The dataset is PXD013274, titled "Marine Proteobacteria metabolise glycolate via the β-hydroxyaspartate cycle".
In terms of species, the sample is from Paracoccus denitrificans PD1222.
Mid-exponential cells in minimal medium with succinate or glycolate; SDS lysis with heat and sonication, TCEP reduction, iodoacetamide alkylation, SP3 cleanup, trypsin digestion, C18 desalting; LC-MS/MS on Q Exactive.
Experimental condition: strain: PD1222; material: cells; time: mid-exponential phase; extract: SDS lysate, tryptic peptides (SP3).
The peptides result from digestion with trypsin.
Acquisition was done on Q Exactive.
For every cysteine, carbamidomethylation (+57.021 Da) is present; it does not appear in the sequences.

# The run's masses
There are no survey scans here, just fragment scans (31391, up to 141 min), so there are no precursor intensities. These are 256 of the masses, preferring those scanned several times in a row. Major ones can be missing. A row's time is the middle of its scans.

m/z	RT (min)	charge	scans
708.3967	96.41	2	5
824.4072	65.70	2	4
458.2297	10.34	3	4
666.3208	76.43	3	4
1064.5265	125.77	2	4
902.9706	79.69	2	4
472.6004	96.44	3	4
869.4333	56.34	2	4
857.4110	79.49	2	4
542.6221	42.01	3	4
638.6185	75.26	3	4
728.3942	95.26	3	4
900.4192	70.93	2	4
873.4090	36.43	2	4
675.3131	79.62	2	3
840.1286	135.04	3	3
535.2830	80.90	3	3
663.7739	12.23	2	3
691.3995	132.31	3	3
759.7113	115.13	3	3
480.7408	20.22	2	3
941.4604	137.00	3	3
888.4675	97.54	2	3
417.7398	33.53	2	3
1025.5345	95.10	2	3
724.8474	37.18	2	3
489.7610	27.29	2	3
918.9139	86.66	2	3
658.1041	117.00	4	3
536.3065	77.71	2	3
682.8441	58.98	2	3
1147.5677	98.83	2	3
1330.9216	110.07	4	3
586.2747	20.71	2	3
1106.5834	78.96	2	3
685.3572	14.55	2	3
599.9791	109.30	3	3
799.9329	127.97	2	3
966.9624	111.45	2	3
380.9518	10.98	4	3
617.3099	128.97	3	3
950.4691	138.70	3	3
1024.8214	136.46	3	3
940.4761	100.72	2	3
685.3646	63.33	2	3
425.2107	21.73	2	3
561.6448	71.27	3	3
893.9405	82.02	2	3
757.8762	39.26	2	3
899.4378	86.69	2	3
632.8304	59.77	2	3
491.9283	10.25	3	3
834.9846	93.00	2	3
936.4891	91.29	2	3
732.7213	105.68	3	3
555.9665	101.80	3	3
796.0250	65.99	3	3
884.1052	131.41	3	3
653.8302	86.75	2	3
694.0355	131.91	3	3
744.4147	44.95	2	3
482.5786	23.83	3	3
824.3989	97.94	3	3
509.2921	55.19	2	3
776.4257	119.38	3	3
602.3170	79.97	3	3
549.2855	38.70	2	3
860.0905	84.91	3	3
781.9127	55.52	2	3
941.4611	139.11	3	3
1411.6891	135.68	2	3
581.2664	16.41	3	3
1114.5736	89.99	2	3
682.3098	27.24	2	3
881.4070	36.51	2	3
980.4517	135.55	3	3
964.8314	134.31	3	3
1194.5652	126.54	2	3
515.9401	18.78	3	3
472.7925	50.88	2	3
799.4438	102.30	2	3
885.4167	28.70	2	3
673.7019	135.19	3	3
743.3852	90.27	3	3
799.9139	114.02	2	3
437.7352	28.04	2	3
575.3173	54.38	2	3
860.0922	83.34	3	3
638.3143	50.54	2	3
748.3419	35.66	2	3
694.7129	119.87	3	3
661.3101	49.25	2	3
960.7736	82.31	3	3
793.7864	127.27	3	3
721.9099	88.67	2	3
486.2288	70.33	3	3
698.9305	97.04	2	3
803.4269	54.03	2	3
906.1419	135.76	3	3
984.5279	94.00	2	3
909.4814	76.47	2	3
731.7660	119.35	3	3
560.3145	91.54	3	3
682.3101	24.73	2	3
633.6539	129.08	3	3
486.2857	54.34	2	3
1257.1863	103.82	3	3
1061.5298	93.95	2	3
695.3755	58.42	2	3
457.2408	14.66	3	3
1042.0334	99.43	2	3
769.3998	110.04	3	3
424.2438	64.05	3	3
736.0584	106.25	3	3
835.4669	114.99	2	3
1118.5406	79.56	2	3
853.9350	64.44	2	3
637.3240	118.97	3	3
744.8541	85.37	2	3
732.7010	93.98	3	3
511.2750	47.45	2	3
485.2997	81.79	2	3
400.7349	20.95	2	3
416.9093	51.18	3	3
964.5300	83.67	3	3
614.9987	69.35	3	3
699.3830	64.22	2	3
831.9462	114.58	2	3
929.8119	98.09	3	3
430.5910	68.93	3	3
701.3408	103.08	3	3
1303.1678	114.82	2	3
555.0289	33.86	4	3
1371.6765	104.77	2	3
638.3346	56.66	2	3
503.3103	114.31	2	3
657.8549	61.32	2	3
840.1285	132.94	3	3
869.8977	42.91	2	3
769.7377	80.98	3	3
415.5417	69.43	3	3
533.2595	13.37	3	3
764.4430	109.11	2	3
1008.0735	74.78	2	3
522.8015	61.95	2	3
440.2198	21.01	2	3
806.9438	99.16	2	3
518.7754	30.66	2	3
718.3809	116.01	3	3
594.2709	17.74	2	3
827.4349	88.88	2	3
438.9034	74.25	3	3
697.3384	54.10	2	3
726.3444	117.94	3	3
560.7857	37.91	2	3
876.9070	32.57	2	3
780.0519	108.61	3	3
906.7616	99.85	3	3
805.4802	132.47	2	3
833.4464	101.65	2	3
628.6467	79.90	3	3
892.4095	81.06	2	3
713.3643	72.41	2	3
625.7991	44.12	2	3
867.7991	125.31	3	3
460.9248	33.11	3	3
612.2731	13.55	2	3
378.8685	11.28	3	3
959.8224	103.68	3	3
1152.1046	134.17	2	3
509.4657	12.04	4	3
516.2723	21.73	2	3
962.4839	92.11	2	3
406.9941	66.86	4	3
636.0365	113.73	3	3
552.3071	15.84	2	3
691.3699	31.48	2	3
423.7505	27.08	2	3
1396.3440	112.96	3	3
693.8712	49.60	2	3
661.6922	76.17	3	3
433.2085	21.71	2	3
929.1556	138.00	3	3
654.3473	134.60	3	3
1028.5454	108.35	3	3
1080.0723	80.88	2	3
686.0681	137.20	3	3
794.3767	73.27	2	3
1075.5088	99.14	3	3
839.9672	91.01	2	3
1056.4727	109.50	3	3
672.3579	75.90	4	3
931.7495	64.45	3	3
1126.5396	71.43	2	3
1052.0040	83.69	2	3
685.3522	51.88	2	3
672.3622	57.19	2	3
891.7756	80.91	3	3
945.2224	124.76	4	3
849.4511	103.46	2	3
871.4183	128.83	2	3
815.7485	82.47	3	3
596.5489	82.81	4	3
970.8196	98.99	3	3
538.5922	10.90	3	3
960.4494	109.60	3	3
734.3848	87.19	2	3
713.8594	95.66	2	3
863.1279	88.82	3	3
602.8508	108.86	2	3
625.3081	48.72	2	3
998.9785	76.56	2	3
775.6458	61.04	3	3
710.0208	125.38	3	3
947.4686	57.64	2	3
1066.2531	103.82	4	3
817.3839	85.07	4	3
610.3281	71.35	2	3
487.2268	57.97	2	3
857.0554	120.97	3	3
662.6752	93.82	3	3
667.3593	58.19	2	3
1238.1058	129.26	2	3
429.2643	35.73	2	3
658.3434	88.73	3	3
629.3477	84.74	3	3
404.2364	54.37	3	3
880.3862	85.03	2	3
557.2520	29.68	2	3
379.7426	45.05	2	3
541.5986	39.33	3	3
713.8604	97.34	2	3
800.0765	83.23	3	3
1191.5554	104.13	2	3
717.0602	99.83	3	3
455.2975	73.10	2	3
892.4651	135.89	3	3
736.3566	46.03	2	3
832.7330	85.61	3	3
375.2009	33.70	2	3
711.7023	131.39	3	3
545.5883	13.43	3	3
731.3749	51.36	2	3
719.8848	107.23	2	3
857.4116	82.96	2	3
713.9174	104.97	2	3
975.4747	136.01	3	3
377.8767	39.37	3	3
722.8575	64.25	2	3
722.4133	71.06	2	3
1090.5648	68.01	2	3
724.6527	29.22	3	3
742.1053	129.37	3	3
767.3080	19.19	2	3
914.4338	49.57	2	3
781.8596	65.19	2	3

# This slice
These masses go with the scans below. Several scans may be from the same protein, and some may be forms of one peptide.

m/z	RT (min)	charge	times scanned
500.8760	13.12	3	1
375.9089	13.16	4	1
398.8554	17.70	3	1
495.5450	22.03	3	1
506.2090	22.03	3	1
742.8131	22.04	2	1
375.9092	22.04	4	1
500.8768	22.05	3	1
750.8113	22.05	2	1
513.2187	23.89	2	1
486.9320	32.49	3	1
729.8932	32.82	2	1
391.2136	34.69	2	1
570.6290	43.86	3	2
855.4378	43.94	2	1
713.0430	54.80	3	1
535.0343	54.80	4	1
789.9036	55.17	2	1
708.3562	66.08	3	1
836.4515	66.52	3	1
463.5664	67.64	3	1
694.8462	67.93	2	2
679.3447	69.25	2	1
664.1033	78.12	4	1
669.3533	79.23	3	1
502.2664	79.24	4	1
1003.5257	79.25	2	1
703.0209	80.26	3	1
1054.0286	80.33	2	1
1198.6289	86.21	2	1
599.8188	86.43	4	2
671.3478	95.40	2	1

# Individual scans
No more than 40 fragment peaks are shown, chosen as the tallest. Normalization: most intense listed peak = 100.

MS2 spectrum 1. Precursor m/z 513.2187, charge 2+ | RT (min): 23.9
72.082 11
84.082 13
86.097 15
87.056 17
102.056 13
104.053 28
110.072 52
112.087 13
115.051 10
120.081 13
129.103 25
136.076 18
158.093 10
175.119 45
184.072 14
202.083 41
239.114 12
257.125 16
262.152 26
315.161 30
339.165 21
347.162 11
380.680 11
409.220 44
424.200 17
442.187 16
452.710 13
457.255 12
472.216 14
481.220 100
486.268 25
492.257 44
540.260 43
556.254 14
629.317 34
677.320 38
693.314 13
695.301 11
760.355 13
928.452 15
Shortlist:
#1 GGSM[+15.9949]HMFSR 0.80
#2 GGSMHM[+15.9949]FSR 0.20
These differ only in where the modification sits.
From: Pyruvate dehydrogenase E1 component subunit alpha (pdhA, A1B8W4)
Peak labels, taking the likeliest candidate: 87.056 a2+, 104.053 imm M, 110.072 imm H, 112.087 imm R-NH3, 115.051 b2+, 120.081 imm F, 158.093 y1-NH3+, 175.119 y1+, 184.072 b3-H2O+, 202.083 b3+, 262.152 y2+, 339.165 y5++, 409.220 y3+, 481.220 precursor-CH4SO++, 540.260 y4+, 677.320 y5+, 760.355 y6-CH4SO+

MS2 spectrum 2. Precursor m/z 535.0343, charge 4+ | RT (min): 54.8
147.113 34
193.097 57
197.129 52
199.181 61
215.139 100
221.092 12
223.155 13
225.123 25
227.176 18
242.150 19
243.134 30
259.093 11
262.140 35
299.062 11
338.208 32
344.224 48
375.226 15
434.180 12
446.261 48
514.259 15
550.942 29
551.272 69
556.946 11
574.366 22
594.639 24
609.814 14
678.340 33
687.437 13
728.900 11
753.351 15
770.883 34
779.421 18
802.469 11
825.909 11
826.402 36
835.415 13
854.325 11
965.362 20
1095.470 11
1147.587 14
Shortlist:
#1 ELLLQGQHASEEDLKAIDK 0.99
From: Pyruvate dehydrogenase E1 component subunit alpha (pdhA, A1B8W4)
Peak labels: 147.113 y1+, 199.181 internal LL-CO, 215.139 a2+, 225.123 b2-H2O+, 227.176 internal LL, 242.150 internal LQ, 243.134 b2+, 259.093 internal EE, 262.140 y2+, 338.208 b3-H2O+, 344.224 y6++, 375.226 y3+, 446.261 y4+, 514.259 y14+++, 556.946 y15+++, 594.639 y16+++, 609.814 y11++, 678.340 y12++, 687.437 y6+, 770.883 y14++, 802.469 y7+, 825.909 y15-H2O++, 826.402 y15-NH3++, 1147.587 y10+

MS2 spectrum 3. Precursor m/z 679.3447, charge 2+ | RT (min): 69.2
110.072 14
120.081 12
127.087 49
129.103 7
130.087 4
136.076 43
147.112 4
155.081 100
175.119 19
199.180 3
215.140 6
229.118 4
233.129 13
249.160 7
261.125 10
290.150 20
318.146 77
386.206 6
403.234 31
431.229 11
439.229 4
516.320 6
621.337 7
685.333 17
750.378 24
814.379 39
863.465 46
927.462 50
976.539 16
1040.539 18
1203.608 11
Shortlist:
#1 GPYILEVM[+15.9949]TYR 0.99
From: Pyruvate dehydrogenase E1 component subunit alpha (pdhA, A1B8W4)
Peak labels: 127.087 a2+, 136.076 imm Y, 155.081 b2+, 175.119 y1+, 229.118 internal EV, 233.129 internal PY-CO, 261.125 internal PY, 290.150 a3+, 318.146 b3+, 403.234 a4+, 431.229 b4+, 439.229 y3+, 621.337 y5-CH4SO+, 685.333 y5+, 750.378 y6-CH4SO+, 814.379 y6+, 863.465 y7-CH4SO+, 927.462 y7+, 1040.539 y8+, 1203.608 y9+

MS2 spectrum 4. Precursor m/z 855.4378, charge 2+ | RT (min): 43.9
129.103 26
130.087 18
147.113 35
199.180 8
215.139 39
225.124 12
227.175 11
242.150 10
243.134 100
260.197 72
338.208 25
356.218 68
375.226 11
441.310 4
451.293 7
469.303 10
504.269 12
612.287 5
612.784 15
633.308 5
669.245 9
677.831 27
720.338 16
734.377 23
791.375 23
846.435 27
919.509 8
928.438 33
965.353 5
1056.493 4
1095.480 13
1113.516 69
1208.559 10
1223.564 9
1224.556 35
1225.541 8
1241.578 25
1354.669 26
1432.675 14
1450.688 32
Compared with scan 2, this peptide measures about 427.25 Da lighter. Shared peaks include that scan's b2+ and y1+. Shifted by that mass: scan 2's y6+ to 260.197 (y2+ here), y7+ to 375.226 (y3+ here), y10+ to 720.338 (y6+ here).
Shortlist:
#1 ELLLQGQHASEEDLK 0.99
From: Pyruvate dehydrogenase E1 component subunit alpha (pdhA, A1B8W4)
Peak labels: 129.103 y1-H2O+, 130.087 y1-NH3+, 147.113 y1+, 199.180 internal LL-CO, 215.139 a2+, 225.124 b2-H2O+, 227.175 internal LL, 242.150 internal LQ, 243.134 b2+, 260.197 y2+, 338.208 b3-H2O+, 356.218 b3+, 375.226 y3+, 441.310 a4+, 451.293 b4-H2O+, 469.303 b4+, 504.269 y4+, 612.287 y11-H2O++, 612.784 y11-NH3++, 633.308 y5+, 677.831 y12++, 720.338 y6+, 734.377 y13++, 791.375 y7+, 846.435 precursor-H2O++, 919.509 b8+, 928.438 y8+, 1056.493 y9+, 1113.516 y10+, 1223.564 y11-H2O+, 1224.556 y11-NH3+, 1241.578 y11+, 1354.669 y12+, 1432.675 b13-H2O+, 1450.688 b13+

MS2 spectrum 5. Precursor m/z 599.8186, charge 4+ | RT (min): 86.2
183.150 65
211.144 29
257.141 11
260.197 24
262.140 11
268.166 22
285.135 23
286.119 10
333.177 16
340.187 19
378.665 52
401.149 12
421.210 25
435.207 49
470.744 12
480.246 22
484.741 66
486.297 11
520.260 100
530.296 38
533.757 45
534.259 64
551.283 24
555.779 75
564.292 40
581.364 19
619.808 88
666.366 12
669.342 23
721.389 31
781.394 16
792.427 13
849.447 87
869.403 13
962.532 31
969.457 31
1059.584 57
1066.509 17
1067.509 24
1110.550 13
Shortlist:
#1 HFYGGHGIVAAQVPLGAGLAFADK 0.99
From: Pyruvate dehydrogenase E1 component subunit alpha (pdhA, A1B8W4)
Peak labels: 183.150 internal PL-CO, 211.144 internal PL, 257.141 a2+, 262.140 y2+, 268.166 internal PLG, 285.135 b2+, 333.177 y3+, 378.665 b7++, 435.207 b8++, 480.246 y4+, 484.741 b9++, 520.260 b10++, 530.296 y11++, 534.259 y5-NH3+, 551.283 y5+, 555.779 b11++, 619.808 b12++, 669.342 b13++, 721.389 y7+, 792.427 y8+, 849.447 y9+, 869.403 b8+, 962.532 y10+, 1059.584 y11+, 1110.550 b11+
Apparently also in the isolation window: MPGMDGMAFLK/2 at m/z 599.28, with 260.197 y2+, 666.366 y6+, 781.394 y7+, 969.457 y9+, 1066.509 y10+

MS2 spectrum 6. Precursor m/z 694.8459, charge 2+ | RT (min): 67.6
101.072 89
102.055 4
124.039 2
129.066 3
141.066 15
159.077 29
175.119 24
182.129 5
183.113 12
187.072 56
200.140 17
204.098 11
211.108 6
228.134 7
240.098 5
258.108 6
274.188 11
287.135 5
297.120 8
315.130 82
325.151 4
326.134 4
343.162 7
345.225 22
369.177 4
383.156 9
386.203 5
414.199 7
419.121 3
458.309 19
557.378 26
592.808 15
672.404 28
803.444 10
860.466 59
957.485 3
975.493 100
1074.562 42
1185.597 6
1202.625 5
Shortlist:
#1 GEQVDGMDVLAVR 0.99
From: Pyruvate dehydrogenase E1 component subunit alpha (pdhA, A1B8W4)
Peak labels: 101.072 imm Q, 102.055 imm E, 159.077 a2+, 175.119 y1+, 187.072 b2+, 200.140 internal QV-CO, 228.134 internal QV, 240.098 internal EQ-H2O, 258.108 internal EQ, 274.188 y2+, 287.135 a3+, 297.120 b3-H2O+, 315.130 b3+, 343.162 internal QVD, 345.225 y3+, 386.203 a4+, 414.199 b4+, 419.121 internal DGMD, 458.309 y4+, 557.378 y5+, 592.808 y11-H2O++, 672.404 y6+, 803.444 y7+, 860.466 y8+, 957.485 y9-H2O+, 975.493 y9+, 1074.562 y10+, 1185.597 y11-NH3+, 1202.625 y11+

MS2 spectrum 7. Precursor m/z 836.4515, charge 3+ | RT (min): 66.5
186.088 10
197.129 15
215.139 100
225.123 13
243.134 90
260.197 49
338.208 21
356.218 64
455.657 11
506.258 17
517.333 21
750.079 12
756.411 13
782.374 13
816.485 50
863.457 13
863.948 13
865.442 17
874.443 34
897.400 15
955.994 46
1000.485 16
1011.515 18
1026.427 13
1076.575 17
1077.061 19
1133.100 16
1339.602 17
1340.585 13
Relative to scan 2, this peptide measures about 370.22 Da heavier. Shared peaks include that scan's b2+. Moved by the same mass, divided by the ion's charge: that scan's y1+ to 517.333 (y4+ here), y4+ to 816.485 (y7+ here), y12++ to 863.457 (y15++ here), y14++ to 955.994 (y17++ here).
Shortlist:
#1 ELLLQGQHASEEDLKAIDKEIK 0.90
From: Pyruvate dehydrogenase E1 component subunit alpha (pdhA, A1B8W4)
Peak labels: 186.088 internal QG, 215.139 a2+, 225.123 b2-H2O+, 243.134 b2+, 260.197 y2+, 338.208 b3-H2O+, 356.218 b3+, 517.333 y4+, 782.374 b14++, 816.485 y7+, 863.457 y15++, 955.994 y17++, 1011.515 y18-NH3++, 1076.575 y19++, 1133.100 y20++

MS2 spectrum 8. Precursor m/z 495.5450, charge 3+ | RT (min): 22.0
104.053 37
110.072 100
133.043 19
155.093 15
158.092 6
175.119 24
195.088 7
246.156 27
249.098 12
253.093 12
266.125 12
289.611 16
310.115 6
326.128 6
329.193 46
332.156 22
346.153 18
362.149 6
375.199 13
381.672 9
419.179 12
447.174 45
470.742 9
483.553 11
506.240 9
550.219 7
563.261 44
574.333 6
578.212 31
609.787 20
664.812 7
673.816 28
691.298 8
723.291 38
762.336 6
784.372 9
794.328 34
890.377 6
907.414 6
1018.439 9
Shortlist:
#1 DHGHMLACGMEAR 0.99
From: Pyruvate dehydrogenase E1 component subunit alpha (pdhA, A1B8W4)
Peak labels: 104.053 imm M, 110.072 imm H, 133.043 imm C(cam), 158.092 y1-NH3+, 175.119 y1+, 195.088 internal HG, 246.156 y2+, 253.093 b2+, 289.611 b5++, 310.115 b3+, 326.128 internal GHM, 346.153 b6++, 362.149 y6++, 375.199 y3+, 381.672 b7++, 419.179 a4+, 447.174 b4+, 506.240 y4+, 550.219 a5+, 563.261 y5+, 578.212 b5+, 691.298 b6+, 723.291 y6+, 762.336 b7+, 794.328 y7+, 907.414 y8+

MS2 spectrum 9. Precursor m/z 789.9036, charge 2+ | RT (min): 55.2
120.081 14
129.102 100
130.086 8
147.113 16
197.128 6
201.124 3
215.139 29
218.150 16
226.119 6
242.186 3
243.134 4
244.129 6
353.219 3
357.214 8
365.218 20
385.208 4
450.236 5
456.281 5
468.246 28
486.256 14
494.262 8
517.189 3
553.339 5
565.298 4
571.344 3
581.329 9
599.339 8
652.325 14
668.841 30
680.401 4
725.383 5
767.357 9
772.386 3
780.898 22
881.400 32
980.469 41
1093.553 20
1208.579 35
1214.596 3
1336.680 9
Shortlist:
#1 EIKDIVNDSAEFAK 0.99
From: Pyruvate dehydrogenase E1 component subunit alpha (pdhA, A1B8W4)
Peak labels: 120.081 imm F, 129.102 y1-H2O+, 130.086 y1-NH3+, 147.113 y1+, 201.124 y2-NH3+, 215.139 a2+, 218.150 y2+, 242.186 internal IK, 243.134 b2+, 244.129 internal KD, 353.219 b3-H2O+, 357.214 internal IKD, 365.218 y3+, 456.281 internal KDIV, 468.246 b4-H2O+, 486.256 b4+, 494.262 y4+, 565.298 y5+, 571.344 a5+, 581.329 b5-H2O+, 599.339 b5+, 652.325 y6+, 668.841 y12++, 680.401 b6-H2O+, 725.383 y13++, 767.357 y7+, 780.898 precursor-H2O++, 881.400 y8+, 980.469 y9+, 1093.553 y10+, 1208.579 y11+, 1214.596 b11+, 1336.680 y12+

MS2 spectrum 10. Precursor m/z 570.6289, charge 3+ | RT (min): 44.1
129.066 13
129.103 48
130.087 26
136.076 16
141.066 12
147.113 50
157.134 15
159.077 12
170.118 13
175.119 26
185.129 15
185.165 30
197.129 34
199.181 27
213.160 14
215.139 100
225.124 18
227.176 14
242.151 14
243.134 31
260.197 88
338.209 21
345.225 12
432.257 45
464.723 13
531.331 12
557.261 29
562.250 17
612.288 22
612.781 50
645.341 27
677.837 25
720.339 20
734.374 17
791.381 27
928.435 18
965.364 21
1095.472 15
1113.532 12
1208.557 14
The same neutral mass as scan 4, in a different charge state and at about the same time. The peaks in common include that scan's y1+, y2+, y6+, y7+, y8+, y10+, y12++ and y13++.
Shortlist:
#1 ELLLQGQHASEEDLK 0.99
From: Pyruvate dehydrogenase E1 component subunit alpha (pdhA, A1B8W4)
Peak labels: 129.103 y1-H2O+, 130.087 y1-NH3+, 141.066 internal AS-H2O, 147.113 y1+, 159.077 internal AS, 199.181 internal LL-CO, 215.139 a2+, 225.124 b2-H2O+, 227.176 internal LL, 242.151 internal LQ, 243.134 b2+, 260.197 y2+, 338.209 b3-H2O+, 464.723 y8++, 557.261 y10++, 612.288 y11-H2O++, 612.781 y11-NH3++, 677.837 y12++, 720.339 y6+, 734.374 y13++, 791.381 y7+, 928.435 y8+, 1113.532 y10+

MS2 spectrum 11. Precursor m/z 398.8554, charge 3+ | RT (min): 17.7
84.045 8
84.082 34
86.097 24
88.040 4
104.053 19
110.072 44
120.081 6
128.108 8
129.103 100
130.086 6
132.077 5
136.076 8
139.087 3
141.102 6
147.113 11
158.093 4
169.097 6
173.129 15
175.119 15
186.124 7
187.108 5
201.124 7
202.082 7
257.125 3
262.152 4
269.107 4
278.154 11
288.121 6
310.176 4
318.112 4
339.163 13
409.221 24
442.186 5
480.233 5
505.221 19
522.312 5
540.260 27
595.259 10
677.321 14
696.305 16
Shortlist:
#1 GKGGSMHMFSR 0.99
From: Pyruvate dehydrogenase E1 component subunit alpha (pdhA, A1B8W4)
Peak labels: 84.082 imm K-NH3, 104.053 imm M, 110.072 imm H, 120.081 imm F, 158.093 y1-NH3+, 169.097 b2-NH3+, 175.119 y1+, 186.124 b2+, 202.082 internal GGS, 262.152 y2+, 339.163 y5++, 409.221 y3+, 505.221 y9++, 540.260 y4+, 677.321 y5+

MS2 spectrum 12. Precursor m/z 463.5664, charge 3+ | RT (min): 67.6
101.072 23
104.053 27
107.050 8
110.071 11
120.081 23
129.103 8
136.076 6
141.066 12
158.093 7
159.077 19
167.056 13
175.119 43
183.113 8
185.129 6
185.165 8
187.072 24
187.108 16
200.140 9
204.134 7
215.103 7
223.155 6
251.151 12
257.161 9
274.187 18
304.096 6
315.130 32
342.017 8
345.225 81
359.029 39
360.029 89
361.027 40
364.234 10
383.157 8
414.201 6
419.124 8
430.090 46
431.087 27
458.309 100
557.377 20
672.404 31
Same neutral mass as scan 6, in a different charge state and at about the same time. The peaks in common include scan 6's b3+, b4+, y1+, y2+, y3+, y4+, y5+ and y6+.
Shortlist:
#1 GEQVDGMDVLAVR 0.99
From: Pyruvate dehydrogenase E1 component subunit alpha (pdhA, A1B8W4)
Peak labels: 101.072 imm Q, 104.053 imm M, 158.093 y1-NH3+, 159.077 a2+, 175.119 y1+, 185.129 internal LA, 187.072 b2+, 187.108 internal VD-CO, 215.103 internal VD, 257.161 y2-NH3+, 274.187 y2+, 304.096 internal DGM, 315.130 b3+, 345.225 y3+, 414.201 b4+, 419.124 internal DGMD, 458.309 y4+, 557.377 y5+, 672.404 y6+

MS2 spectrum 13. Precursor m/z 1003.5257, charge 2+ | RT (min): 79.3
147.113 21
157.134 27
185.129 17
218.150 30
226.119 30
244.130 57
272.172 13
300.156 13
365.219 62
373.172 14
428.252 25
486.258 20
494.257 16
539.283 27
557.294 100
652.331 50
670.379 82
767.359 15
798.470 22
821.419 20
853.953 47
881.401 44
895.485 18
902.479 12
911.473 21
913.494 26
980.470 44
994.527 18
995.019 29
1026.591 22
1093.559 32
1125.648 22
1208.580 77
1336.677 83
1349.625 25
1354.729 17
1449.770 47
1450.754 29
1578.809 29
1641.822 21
Relative to scan 9, the neutral mass is about 427.24 Da heavier. Shared peaks include that scan's y4+, y6+, y7+, y8+, y9+, y10+, y11+ and y12+. Moved by the same mass: scan 9's b2+ to 670.379 (b6+ here), b4+ to 913.494 (b8+ here), b5+ to 1026.591 (b9+ here), b11+ to 1641.822 (b15+ here).
Shortlist:
#1 AIDKEIKDIVNDSAEFAK 0.99
From: Pyruvate dehydrogenase E1 component subunit alpha (pdhA, A1B8W4)
Peak labels: 147.113 y1+, 157.134 a2+, 185.129 b2+, 218.150 y2+, 244.130 internal DK, 300.156 b3+, 365.219 y3+, 373.172 internal DKE, 428.252 b4+, 486.258 internal IDKE, 494.257 y4+, 539.283 b5-H2O+, 557.294 b5+, 652.331 y6+, 670.379 b6+, 767.359 y7+, 798.470 b7+, 821.419 b15++, 853.953 y15++, 881.401 y8+, 895.485 b8-H2O+, 911.473 y16++, 913.494 b8+, 980.470 y9+, 994.527 precursor-H2O++, 995.019 precursor-NH3++, 1026.591 b9+, 1093.559 y10+, 1125.648 b10+, 1208.580 y11+, 1336.677 y12+, 1354.729 b12+, 1449.770 y13+, 1578.809 y14+, 1641.822 b15+

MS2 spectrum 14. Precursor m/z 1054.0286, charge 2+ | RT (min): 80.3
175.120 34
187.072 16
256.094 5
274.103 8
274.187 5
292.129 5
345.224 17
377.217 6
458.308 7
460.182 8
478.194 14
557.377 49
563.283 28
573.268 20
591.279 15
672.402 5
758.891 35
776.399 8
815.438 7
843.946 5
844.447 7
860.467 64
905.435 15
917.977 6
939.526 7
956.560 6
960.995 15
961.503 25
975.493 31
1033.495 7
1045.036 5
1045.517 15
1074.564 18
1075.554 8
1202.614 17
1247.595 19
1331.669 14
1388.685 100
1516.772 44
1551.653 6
Compared with scan 12, the neutral mass is about 718.37 Da heavier. Recurring here: that scan's b2+, y1+, y2+, y3+, y4+, y5+ and y6+. Shifted by that mass: scan 12's b3+ to 1033.495 (b10+ here).
Shortlist:
#1 GESFGIKGEQVDGMDVLAVR 0.99
From: Pyruvate dehydrogenase E1 component subunit alpha (pdhA, A1B8W4)
Peak labels: 175.120 y1+, 187.072 b2+, 256.094 b3-H2O+, 274.103 b3+, 274.187 y2+, 292.129 internal SFG, 345.224 y3+, 458.308 y4+, 460.182 b5-H2O+, 478.194 b5+, 557.377 y5+, 563.283 a6+, 573.268 b6-H2O+, 591.279 b6+, 672.402 y6+, 758.891 y14++, 776.399 b8+, 815.438 y15++, 843.946 y16++, 844.447 y16++ isotope, 860.467 y8+, 905.435 b9+, 960.995 y18++, 961.503 y18++ isotope, 975.493 y9+, 1033.495 b10+, 1045.517 precursor-NH3++, 1074.564 y10+, 1202.614 y11+, 1247.595 b12+, 1331.669 y12+, 1388.685 y13+, 1516.772 y14+

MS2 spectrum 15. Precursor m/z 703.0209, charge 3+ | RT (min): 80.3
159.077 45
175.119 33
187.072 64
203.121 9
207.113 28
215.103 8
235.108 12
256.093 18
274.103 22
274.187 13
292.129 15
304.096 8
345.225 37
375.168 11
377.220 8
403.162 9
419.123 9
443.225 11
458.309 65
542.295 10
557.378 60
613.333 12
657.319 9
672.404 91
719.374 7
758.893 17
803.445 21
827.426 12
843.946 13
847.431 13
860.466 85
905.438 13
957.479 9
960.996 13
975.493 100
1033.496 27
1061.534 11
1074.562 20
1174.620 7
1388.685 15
The same neutral mass as scan 14, at another charge and at about the same time. Shared peaks include that scan's y6+, y8+, y9+, y10+, y13+, y14++, y16++ and y18++.
Shortlist:
#1 GESFGIKGEQVDGMDVLAVR 0.99
From: Pyruvate dehydrogenase E1 component subunit alpha (pdhA, A1B8W4)
Peak labels: 159.077 a2+, 175.119 y1+, 187.072 b2+, 207.113 internal SF-CO, 215.103 internal VD, 235.108 internal SF, 256.093 b3-H2O+, 274.103 b3+, 274.187 y2+, 292.129 internal SFG, 304.096 internal DGM, 345.225 y3+, 403.162 b4-H2O+, 419.123 internal DGMD, 443.225 internal KGEQ, 458.309 y4+, 557.378 y5+, 672.404 y6+, 719.374 b7+, 758.893 y14++, 803.445 y7+, 843.946 y16++, 860.466 y8+, 905.438 b9+, 957.479 y9-H2O+, 960.996 y18++, 975.493 y9+, 1033.496 b10+, 1074.562 y10+, 1388.685 y13+

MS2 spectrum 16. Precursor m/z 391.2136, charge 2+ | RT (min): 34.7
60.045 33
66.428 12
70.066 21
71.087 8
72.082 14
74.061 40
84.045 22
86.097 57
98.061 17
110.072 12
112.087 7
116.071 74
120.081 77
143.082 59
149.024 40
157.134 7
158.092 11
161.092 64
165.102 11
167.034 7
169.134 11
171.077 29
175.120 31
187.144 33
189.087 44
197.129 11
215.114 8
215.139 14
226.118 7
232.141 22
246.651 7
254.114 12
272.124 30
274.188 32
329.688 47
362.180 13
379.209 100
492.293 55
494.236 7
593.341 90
Shortlist:
#1 STTLFGR 0.99
From: Pyruvate dehydrogenase E1 component subunit alpha (pdhA, A1B8W4)
Peak labels: 60.045 a1+, 74.061 imm T, 86.097 imm L/I, 112.087 imm R-NH3, 120.081 imm F, 158.092 y1-NH3+, 161.092 a2+, 171.077 b2-H2O+, 175.120 y1+, 187.144 internal TL-CO, 189.087 b2+, 197.129 internal TL-H2O, 215.114 y2-NH3+, 215.139 internal TL, 232.141 y2+, 246.651 y4++, 272.124 b3-H2O+, 362.180 y3-NH3+, 379.209 y3+, 492.293 y4+, 593.341 y5+

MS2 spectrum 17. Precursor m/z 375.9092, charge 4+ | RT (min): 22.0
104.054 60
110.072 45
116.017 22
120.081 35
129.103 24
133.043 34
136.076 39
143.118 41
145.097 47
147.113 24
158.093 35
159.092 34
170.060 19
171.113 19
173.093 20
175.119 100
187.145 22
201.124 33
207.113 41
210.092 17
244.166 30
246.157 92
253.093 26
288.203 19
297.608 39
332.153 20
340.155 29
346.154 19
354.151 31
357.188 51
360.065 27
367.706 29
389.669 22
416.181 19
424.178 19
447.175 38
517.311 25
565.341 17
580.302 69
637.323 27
Relative to scan 8, this peptide measures about 15.99 Da heavier. Recurring here: that scan's b2+, b4+, y1+ and y2+. Moved by the same mass, divided by the ion's charge: that scan's b5++ to 297.608, b6++ to 354.151, b7++ to 389.669.
Shortlist:
#1 DHGHM[+15.9949]LACGMEAR 0.95
#2 DHGHMLACGM[+15.9949]EAR 0.05
These differ only in where the modification sits.
From: Pyruvate dehydrogenase E1 component subunit alpha (pdhA, A1B8W4)
Peak labels, taking the likeliest candidate: 104.054 imm M, 110.072 imm H, 133.043 imm C(cam), 158.093 y1-NH3+, 175.119 y1+, 246.157 y2+, 253.093 b2+, 297.608 b5++, 354.151 b6++, 357.188 y3-H2O+, 389.669 b7++, 447.175 b4+

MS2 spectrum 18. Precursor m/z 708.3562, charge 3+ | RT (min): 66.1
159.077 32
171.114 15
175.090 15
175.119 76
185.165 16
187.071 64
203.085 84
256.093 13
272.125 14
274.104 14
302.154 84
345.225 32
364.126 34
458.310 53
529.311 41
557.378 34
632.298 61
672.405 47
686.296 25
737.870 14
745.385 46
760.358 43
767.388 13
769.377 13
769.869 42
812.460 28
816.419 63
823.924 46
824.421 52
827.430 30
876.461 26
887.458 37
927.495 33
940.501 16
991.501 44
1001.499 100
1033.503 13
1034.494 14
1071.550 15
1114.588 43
Compared with scan 14, the neutral mass is about 16.00 Da heavier. Shared peaks include that scan's b2+, b3+, b10+, y1+, y3+, y4+, y5+ and y6+. Moved by the same mass: that scan's y8+ to 876.461.
Shortlist:
#1 GESFGIKGEQVDGM[+15.9949]DVLAVR 0.99
From: Pyruvate dehydrogenase E1 component subunit alpha (pdhA, A1B8W4)
Peak labels: 159.077 a2+, 175.119 y1+, 187.071 b2+, 256.093 b3-H2O+, 272.125 internal VDG, 274.104 b3+, 345.225 y3+, 458.310 y4+, 557.378 y5+, 672.405 y6+, 812.460 y8-CH4SO+, 876.461 y8+, 927.495 y9-CH4SO+, 1033.503 b10+
Apparently also in the isolation window: MAVINAAIGEAAER/2 at m/z 708.37, with 203.085 b2+, 302.154 b3+, 632.298 y6+, 745.385 y7+, 816.419 y8+, 887.458 y9+, 1001.499 y10+, 1114.588 y11+

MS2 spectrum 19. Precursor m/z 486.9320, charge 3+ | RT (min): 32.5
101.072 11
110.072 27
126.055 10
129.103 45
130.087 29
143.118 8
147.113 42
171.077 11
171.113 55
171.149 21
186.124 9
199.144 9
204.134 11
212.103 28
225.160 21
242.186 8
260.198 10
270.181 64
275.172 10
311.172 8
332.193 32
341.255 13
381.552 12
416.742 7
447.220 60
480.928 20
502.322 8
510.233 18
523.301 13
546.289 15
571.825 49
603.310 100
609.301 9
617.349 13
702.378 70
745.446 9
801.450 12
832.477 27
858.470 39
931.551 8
Shortlist:
#1 QSTPNVSKDELLK 0.99
From: Pyruvate dehydrogenase E1 component subunit alpha (pdhA, A1B8W4)
Peak labels: 101.072 a1+, 129.103 y1-H2O+, 130.087 y1-NH3+, 147.113 y1+, 242.186 y2-H2O+, 260.198 y2+, 311.172 internal PNV, 381.552 y10+++, 416.742 y7++, 480.928 precursor-H2O+++, 502.322 y4+, 510.233 b5-H2O+, 523.301 y9++, 571.825 y10++, 609.301 b6-H2O+, 617.349 y5+, 745.446 y6+, 832.477 y7+, 931.551 y8+

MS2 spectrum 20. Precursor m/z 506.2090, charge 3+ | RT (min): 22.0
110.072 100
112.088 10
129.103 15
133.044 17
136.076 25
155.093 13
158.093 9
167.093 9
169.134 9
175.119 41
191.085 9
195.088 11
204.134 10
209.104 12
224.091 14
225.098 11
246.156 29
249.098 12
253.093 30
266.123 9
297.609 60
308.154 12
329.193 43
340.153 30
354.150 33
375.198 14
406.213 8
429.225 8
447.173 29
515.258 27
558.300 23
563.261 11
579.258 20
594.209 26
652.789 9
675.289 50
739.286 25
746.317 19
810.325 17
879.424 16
Relative to scan 17, this peptide measures about 16.00 Da heavier. Shared peaks include that scan's b2+, b4+, b5++, b6++, y1+ and y2+.
Shortlist:
#1 DHGHM[+15.9949]LACGM[+15.9949]EAR 0.99
From: Pyruvate dehydrogenase E1 component subunit alpha (pdhA, A1B8W4)
Peak labels: 110.072 imm H, 112.088 imm R-NH3, 133.044 imm C(cam), 158.093 y1-NH3+, 167.093 internal HG-CO, 175.119 y1+, 195.088 internal HG, 224.091 b4++, 225.098 a2+, 246.156 y2+, 253.093 b2+, 297.609 b5++, 354.150 b6++, 375.198 y3+, 447.173 b4+, 515.258 y5-CH4SO+, 579.258 y5+, 594.209 b5+, 675.289 y6-CH4SO+, 739.286 y6+, 810.325 y7+

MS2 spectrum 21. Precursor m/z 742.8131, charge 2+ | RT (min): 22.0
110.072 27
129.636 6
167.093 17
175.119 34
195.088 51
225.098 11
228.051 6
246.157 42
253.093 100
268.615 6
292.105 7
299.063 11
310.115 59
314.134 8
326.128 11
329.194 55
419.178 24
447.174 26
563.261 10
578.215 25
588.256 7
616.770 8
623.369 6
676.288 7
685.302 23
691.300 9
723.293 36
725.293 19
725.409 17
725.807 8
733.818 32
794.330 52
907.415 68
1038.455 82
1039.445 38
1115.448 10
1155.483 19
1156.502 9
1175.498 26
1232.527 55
The same neutral mass as scan 8, at another charge and at about the same time. The peaks in common include that scan's b5+, b6+, y1+, y2+, y5+, y6+, y7+ and y8+.
Shortlist:
#1 DHGHMLACGMEAR 0.99
From: Pyruvate dehydrogenase E1 component subunit alpha (pdhA, A1B8W4)
Peak labels: 110.072 imm H, 167.093 internal HG-CO, 175.119 y1+, 195.088 internal HG, 225.098 a2+, 246.157 y2+, 253.093 b2+, 292.105 b3-H2O+, 310.115 b3+, 326.128 internal GHM, 419.178 a4+, 447.174 b4+, 563.261 y5+, 578.215 b5+, 588.256 y10++, 616.770 y11++, 685.302 y12++, 691.300 b6+, 723.293 y6+, 794.330 y7+, 907.415 y8+, 1038.455 y9+, 1232.527 y11+

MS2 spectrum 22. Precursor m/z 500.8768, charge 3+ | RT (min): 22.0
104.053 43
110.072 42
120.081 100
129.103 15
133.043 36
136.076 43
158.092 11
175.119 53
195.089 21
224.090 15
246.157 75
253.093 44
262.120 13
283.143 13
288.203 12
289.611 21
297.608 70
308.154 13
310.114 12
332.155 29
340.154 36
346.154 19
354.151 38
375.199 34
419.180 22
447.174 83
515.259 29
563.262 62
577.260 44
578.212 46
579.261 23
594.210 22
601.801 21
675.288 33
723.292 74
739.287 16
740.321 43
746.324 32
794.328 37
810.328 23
The same neutral mass as scan 17, at another charge and at about the same time. Recurring here: scan 17's b2+, b4+, b5++, b6++, y1+ and y2+.
Shortlist:
#1 DHGHM[+15.9949]LACGMEAR 0.95
From: Pyruvate dehydrogenase E1 component subunit alpha (pdhA, A1B8W4)
Peak labels: 104.053 imm M, 110.072 imm H, 133.043 imm C(cam), 158.092 y1-NH3+, 175.119 y1+, 195.089 internal HG, 224.090 b4++, 246.157 y2+, 253.093 b2+, 297.608 b5++, 310.114 b3+, 354.151 b6++, 375.199 y3+, 419.180 a4+, 447.174 b4+, 563.262 y5+, 594.210 b5+, 723.292 y6+, 794.328 y7+

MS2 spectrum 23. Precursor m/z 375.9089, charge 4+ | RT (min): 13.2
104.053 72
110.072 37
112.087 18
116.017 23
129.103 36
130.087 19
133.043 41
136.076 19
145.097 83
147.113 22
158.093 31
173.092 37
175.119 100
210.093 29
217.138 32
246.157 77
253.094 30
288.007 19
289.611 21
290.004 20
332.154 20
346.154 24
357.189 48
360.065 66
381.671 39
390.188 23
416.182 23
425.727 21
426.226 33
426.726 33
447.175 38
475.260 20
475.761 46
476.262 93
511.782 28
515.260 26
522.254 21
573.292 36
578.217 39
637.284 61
The same precursor as scan 17, but 9 min earlier. A modification may sit on another residue here, which would move the fragments between the two sites. Recurring here: that scan's b2+, b4+, y1+ and y2+.
Shortlist:
#1 DHGHMLACGM[+15.9949]EAR 0.99
From: Pyruvate dehydrogenase E1 component subunit alpha (pdhA, A1B8W4)
Peak labels: 104.053 imm M, 110.072 imm H, 112.087 imm R-NH3, 133.043 imm C(cam), 158.093 y1-NH3+, 175.119 y1+, 246.157 y2+, 253.094 b2+, 289.611 b5++, 346.154 b6++, 357.189 y3-H2O+, 381.671 b7++, 447.175 b4+, 515.260 y5-CH4SO+, 578.217 b5+

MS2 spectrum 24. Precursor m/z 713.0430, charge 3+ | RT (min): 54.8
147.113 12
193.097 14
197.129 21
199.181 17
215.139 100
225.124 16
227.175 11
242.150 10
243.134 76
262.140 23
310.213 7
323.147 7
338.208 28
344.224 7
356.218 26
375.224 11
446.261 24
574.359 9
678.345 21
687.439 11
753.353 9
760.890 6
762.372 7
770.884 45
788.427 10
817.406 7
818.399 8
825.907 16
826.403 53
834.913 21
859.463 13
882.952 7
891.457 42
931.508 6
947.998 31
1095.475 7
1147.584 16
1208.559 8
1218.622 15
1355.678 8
Same neutral mass as scan 2, in a different charge state and at about the same time. Recurring here: that scan's y2+, y3+, y4+, y6+, y6++, y10+, y12++ and y14++.
Shortlist:
#1 ELLLQGQHASEEDLKAIDK 0.99
From: Pyruvate dehydrogenase E1 component subunit alpha (pdhA, A1B8W4)
Peak labels: 147.113 y1+, 199.181 internal LL-CO, 215.139 a2+, 225.124 b2-H2O+, 227.175 internal LL, 242.150 internal LQ, 243.134 b2+, 262.140 y2+, 323.147 internal GQH, 338.208 b3-H2O+, 344.224 y6++, 356.218 b3+, 375.224 y3+, 446.261 y4+, 574.359 y5+, 678.345 y12++, 687.439 y6+, 762.372 y14-NH3++, 770.884 y14++, 825.907 y15-H2O++, 826.403 y15-NH3++, 834.913 y15++, 891.457 y16++, 931.508 y8+, 947.998 y17++, 1147.584 y10+, 1218.622 y11+, 1355.678 y12+

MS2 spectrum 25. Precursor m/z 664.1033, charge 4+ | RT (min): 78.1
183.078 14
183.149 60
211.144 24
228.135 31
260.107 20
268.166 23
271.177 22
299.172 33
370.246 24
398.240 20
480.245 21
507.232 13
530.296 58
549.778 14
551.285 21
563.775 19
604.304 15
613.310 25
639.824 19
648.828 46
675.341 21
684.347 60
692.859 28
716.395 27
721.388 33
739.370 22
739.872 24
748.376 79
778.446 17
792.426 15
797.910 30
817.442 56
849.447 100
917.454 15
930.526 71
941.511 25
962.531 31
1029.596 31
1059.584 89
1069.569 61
Relative to scan 5, this peptide measures about 257.14 Da heavier. The peaks in common include scan 5's y4+, y5+, y7+, y8+, y9+, y10+, y11+ and y11++. Moved by the same mass, divided by the ion's charge: that scan's b7++ to 507.232 (b9++ here), b8++ to 563.775 (b10++ here), b9++ to 613.310 (b11++ here), b10++ to 648.828 (b12++ here), b11++ to 684.347 (b13++ here).
Shortlist:
#1 EKHFYGGHGIVAAQVPLGAGLAFADK 0.99
From: Pyruvate dehydrogenase E1 component subunit alpha (pdhA, A1B8W4)
Peak labels: 183.149 internal PL-CO, 211.144 internal PL, 228.135 internal QV, 268.166 internal PLG, 299.172 internal AQV, 480.245 y4+, 507.232 b9++, 530.296 y11++, 551.285 y5+, 563.775 b10++, 604.304 b11-H2O++, 613.310 b11++, 639.824 b12-H2O++, 648.828 b12++, 675.341 b13-H2O++, 684.347 b13++, 721.388 y7+, 739.370 b14-H2O++, 739.872 b14-H2O++ isotope, 748.376 b14++, 792.426 y8+, 797.910 b15++, 849.447 y9+, 962.531 y10+, 1059.584 y11+

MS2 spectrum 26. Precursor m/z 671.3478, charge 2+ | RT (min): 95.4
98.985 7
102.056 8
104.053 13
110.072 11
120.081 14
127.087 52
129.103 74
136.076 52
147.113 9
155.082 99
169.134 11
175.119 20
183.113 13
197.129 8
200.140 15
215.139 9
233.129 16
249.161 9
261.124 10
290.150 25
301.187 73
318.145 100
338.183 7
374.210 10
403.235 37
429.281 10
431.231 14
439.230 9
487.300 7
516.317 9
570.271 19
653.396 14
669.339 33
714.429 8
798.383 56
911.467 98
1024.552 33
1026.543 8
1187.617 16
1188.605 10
Against scan 3, the neutral mass is about 15.99 Da lighter. The peaks in common include that scan's b2+, b3+, b4+, y1+ and y3+. Moved by the same mass: scan 3's y5+ to 669.339, y6+ to 798.383, y7+ to 911.467, y8+ to 1024.552, y9+ to 1187.617.
Shortlist:
#1 GPYILEVMTYR 0.99
From: Pyruvate dehydrogenase E1 component subunit alpha (pdhA, A1B8W4)
Peak labels: 102.056 imm E, 104.053 imm M, 127.087 a2+, 136.076 imm Y, 155.082 b2+, 175.119 y1+, 233.129 internal PY-CO, 261.124 internal PY, 290.150 a3+, 318.145 b3+, 338.183 y2+, 374.210 internal PYI, 403.235 a4+, 431.231 b4+, 439.230 y3+, 570.271 y4+, 669.339 y5+, 798.383 y6+, 911.467 y7+, 1024.552 y8+, 1187.617 y9+

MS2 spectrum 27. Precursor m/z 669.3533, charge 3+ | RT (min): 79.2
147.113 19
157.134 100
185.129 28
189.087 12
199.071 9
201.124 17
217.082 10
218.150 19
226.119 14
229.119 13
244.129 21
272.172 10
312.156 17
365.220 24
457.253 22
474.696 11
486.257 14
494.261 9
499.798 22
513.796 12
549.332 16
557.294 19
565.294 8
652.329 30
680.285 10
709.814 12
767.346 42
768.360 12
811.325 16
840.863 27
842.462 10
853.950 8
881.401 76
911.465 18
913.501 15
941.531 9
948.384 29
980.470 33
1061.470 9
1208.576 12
The same neutral mass as scan 13, in a different charge state and at about the same time. Recurring here: that scan's y3+, y4+, y6+, y8+, y9+, y11+, y15++ and y16++.
Shortlist:
#1 AIDKEIKDIVNDSAEFAK 0.99
From: Pyruvate dehydrogenase E1 component subunit alpha (pdhA, A1B8W4)
Peak labels: 147.113 y1+, 157.134 a2+, 185.129 b2+, 201.124 y2-NH3+, 218.150 y2+, 229.119 internal ID, 244.129 internal DK, 365.220 y3+, 457.253 b8++, 486.257 internal IDKE, 494.261 y4+, 513.796 b9++, 557.294 b5+, 565.294 y5+, 652.329 y6+, 853.950 y15++, 881.401 y8+, 911.465 y16++, 913.501 b8+, 980.470 y9+, 1208.576 y11+

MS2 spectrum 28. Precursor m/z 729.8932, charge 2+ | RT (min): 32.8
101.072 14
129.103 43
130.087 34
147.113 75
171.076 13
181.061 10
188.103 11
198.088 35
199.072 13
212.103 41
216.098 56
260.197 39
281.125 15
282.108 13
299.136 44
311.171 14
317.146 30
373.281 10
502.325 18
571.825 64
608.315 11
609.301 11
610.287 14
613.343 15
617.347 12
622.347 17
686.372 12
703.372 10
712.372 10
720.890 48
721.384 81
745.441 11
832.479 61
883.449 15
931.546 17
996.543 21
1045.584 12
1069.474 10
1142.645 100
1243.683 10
The same neutral mass as scan 19, in a different charge state and at about the same time. Recurring here: scan 19's y1+, y2+, y4+, y5+, y6+, y7+, y8+ and y10++.
Shortlist:
#1 QSTPNVSKDELLK 0.99
From: Pyruvate dehydrogenase E1 component subunit alpha (pdhA, A1B8W4)
Peak labels: 101.072 a1+, 129.103 y1-H2O+, 130.087 y1-NH3+, 147.113 y1+, 188.103 a2+, 198.088 b2-H2O+, 199.072 b2-NH3+, 212.103 internal PN, 216.098 b2+, 260.197 y2+, 299.136 b3-H2O+, 311.171 internal PNV, 317.146 b3+, 373.281 y3+, 502.325 y4+, 571.825 y10++, 609.301 b6-H2O+, 610.287 b6-NH3+, 613.343 y11-H2O++, 617.347 y5+, 622.347 y11++, 720.890 precursor-H2O++, 721.384 precursor-NH3++, 745.441 y6+, 832.479 y7+, 931.546 y8+, 1045.584 y9+, 1069.474 b10-NH3+, 1142.645 y10+, 1243.683 y11+

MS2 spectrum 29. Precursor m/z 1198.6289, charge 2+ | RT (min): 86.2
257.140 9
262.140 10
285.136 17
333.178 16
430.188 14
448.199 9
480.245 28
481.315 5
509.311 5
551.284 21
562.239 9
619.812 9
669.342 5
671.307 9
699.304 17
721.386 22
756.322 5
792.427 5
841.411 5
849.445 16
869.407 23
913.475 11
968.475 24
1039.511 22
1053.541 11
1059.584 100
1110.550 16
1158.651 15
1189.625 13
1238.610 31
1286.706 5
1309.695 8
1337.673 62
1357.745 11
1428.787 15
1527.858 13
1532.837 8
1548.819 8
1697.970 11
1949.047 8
The same neutral mass as scan 5, at another charge and at about the same time. Recurring here: that scan's y2+, y3+, y4+, y5+, y7+, y8+, y9+ and y11+.
Shortlist:
#1 HFYGGHGIVAAQVPLGAGLAFADK 0.99
From: Pyruvate dehydrogenase E1 component subunit alpha (pdhA, A1B8W4)
Peak labels: 257.140 a2+, 262.140 y2+, 285.136 b2+, 333.178 y3+, 430.188 b3-H2O+, 448.199 b3+, 480.245 y4+, 509.311 internal PLGAGL, 551.284 y5+, 562.239 b5+, 619.812 b12++, 669.342 b13++, 671.307 a6+, 699.304 b6+, 721.386 y7+, 756.322 b7+, 792.427 y8+, 841.411 a8+, 849.445 y9+, 869.407 b8+, 968.475 b9+, 1039.511 b10+, 1059.584 y11+, 1110.550 b11+, 1158.651 y12+, 1189.625 precursor-H2O++, 1238.610 b12+, 1286.706 y13+, 1337.673 b13+, 1357.745 y14+, 1428.787 y15+, 1527.858 y16+, 1697.970 y18+, 1949.047 y21+

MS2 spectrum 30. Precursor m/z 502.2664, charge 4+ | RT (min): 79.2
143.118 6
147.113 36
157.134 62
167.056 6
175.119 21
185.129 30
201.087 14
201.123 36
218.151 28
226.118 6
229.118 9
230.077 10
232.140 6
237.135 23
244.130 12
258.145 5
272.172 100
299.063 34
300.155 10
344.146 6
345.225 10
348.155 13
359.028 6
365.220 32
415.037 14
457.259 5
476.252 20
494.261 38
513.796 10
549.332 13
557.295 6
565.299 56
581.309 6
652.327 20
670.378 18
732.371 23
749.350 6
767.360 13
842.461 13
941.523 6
Same neutral mass as scan 13, in a different charge state and at about the same time. Shared peaks include scan 13's b5+, b6+, y1+, y2+, y3+, y4+, y6+ and y7+.
Shortlist:
#1 AIDKEIKDIVNDSAEFAK 0.99
From: Pyruvate dehydrogenase E1 component subunit alpha (pdhA, A1B8W4)
Peak labels: 147.113 y1+, 157.134 a2+, 185.129 b2+, 201.087 internal AE, 201.123 y2-NH3+, 218.151 y2+, 229.118 internal ID, 230.077 internal ND, 244.130 internal DK, 258.145 internal KE, 300.155 b3+, 348.155 internal AEF, 365.220 y3+, 457.259 b8++, 476.252 y4-H2O+, 494.261 y4+, 513.796 b9++, 557.295 b5+, 565.299 y5+, 652.327 y6+, 670.378 b6+, 749.350 y7-H2O+, 767.360 y7+

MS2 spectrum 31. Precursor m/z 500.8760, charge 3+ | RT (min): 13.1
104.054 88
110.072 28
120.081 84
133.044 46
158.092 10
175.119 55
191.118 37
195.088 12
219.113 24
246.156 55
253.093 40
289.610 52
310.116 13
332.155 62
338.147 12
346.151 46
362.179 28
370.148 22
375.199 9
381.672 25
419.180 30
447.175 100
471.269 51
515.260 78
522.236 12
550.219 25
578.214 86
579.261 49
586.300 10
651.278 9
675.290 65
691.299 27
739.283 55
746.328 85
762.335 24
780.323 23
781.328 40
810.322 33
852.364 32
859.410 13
The same neutral mass as scan 23, at another charge and at about the same time. Recurring here: scan 23's b2+, b4+, b5+, b5++, b6++, b7++, y1+ and y2+.
Shortlist:
#1 DHGHMLACGM[+15.9949]EAR 0.99
From: Pyruvate dehydrogenase E1 component subunit alpha (pdhA, A1B8W4)
Peak labels: 104.054 imm M, 110.072 imm H, 133.044 imm C(cam), 158.092 y1-NH3+, 175.119 y1+, 195.088 internal HG, 246.156 y2+, 253.093 b2+, 289.610 b5++, 310.116 b3+, 338.147 y6-CH4SO++, 346.151 b6++, 370.148 y6++, 375.199 y3+, 381.672 b7++, 419.180 a4+, 447.175 b4+, 515.260 y5-CH4SO+, 522.236 y4+, 550.219 a5+, 578.214 b5+, 579.261 y5+, 675.290 y6-CH4SO+, 691.299 b6+, 739.283 y6+, 746.328 y7-CH4SO+, 762.335 b7+, 810.322 y7+, 859.410 y8-CH4SO+

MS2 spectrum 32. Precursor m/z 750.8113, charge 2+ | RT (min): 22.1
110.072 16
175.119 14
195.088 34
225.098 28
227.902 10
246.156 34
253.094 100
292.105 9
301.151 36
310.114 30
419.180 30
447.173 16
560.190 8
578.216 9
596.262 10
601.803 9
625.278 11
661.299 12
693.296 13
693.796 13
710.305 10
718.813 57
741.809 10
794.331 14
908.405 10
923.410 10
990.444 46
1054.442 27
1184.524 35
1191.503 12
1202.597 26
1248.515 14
The same neutral mass as scan 17, at another charge and at about the same time. A modification may sit on another residue here, which would move the fragments between the two sites. Shared peaks include scan 17's b2+, b4+, y1+ and y2+.
Shortlist:
#1 DHGHMLACGM[+15.9949]EAR 0.95
From: Pyruvate dehydrogenase E1 component subunit alpha (pdhA, A1B8W4)
Peak labels: 110.072 imm H, 175.119 y1+, 195.088 internal HG, 225.098 a2+, 246.156 y2+, 253.094 b2+, 292.105 b3-H2O+, 310.114 b3+, 419.180 a4+, 447.173 b4+, 578.216 b5+, 596.262 y10++, 661.299 y12-CH4SO++, 693.296 y12++, 693.796 y12++ isotope, 718.813 precursor-CH4SO++, 741.809 precursor-H2O++, 923.410 y8+, 990.444 y9-CH4SO+, 1054.442 y9+, 1184.524 y11-CH4SO+, 1191.503 y10+, 1248.515 y11+

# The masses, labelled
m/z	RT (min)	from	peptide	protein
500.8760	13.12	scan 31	DHGHMLACGM[+15.9949]EAR	pdhA
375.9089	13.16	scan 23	DHGHMLACGM[+15.9949]EAR	pdhA
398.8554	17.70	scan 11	GKGGSMHMFSR	pdhA
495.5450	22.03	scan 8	DHGHMLACGMEAR	pdhA
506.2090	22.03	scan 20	DHGHM[+15.9949]LACGM[+15.9949]EAR	pdhA
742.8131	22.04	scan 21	DHGHMLACGMEAR	pdhA
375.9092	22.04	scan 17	DHGHM[+15.9949]LACGMEAR (site uncertain)	pdhA
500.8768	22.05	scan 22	DHGHM[+15.9949]LACGMEAR	pdhA
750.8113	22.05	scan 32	DHGHMLACGM[+15.9949]EAR	pdhA
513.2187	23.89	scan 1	GGSM[+15.9949]HMFSR (site uncertain)	pdhA
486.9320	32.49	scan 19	QSTPNVSKDELLK	pdhA
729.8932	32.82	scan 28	QSTPNVSKDELLK	pdhA
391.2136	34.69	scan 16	STTLFGR	pdhA
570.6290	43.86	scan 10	ELLLQGQHASEEDLK	pdhA
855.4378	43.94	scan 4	ELLLQGQHASEEDLK	pdhA
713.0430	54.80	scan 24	ELLLQGQHASEEDLKAIDK	pdhA
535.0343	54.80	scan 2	ELLLQGQHASEEDLKAIDK	pdhA
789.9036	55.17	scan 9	EIKDIVNDSAEFAK	pdhA
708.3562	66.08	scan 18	GESFGIKGEQVDGM[+15.9949]DVLAVR	pdhA
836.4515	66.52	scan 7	ELLLQGQHASEEDLKAIDKEIK	pdhA
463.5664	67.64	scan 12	GEQVDGMDVLAVR	pdhA
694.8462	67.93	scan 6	GEQVDGMDVLAVR	pdhA
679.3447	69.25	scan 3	GPYILEVM[+15.9949]TYR	pdhA
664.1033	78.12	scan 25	EKHFYGGHGIVAAQVPLGAGLAFADK	pdhA
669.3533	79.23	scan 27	AIDKEIKDIVNDSAEFAK	pdhA
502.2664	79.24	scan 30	AIDKEIKDIVNDSAEFAK	pdhA
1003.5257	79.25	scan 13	AIDKEIKDIVNDSAEFAK	pdhA
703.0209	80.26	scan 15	GESFGIKGEQVDGMDVLAVR	pdhA
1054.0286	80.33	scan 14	GESFGIKGEQVDGMDVLAVR	pdhA
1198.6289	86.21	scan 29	HFYGGHGIVAAQVPLGAGLAFADK	pdhA
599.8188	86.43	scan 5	HFYGGHGIVAAQVPLGAGLAFADK	pdhA
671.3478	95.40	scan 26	GPYILEVMTYR	pdhA

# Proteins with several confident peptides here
- Scans 1, 2, 3, 4, 5, 6, 7, 8, 9, 10, 11, 12, 13, 14, 15, 16, 17, 18, 19, 20, 21, 22, 23, 24, 25, 26, 27, 28, 29, 30, 31 and 32: 15 peptides of Pyruvate dehydrogenase E1 component subunit alpha (pdhA, A1B8W4). These scans cover residues 9-21, 78-90, 106-142, 199-225, 240-250 and 283-315 of its 343 residues.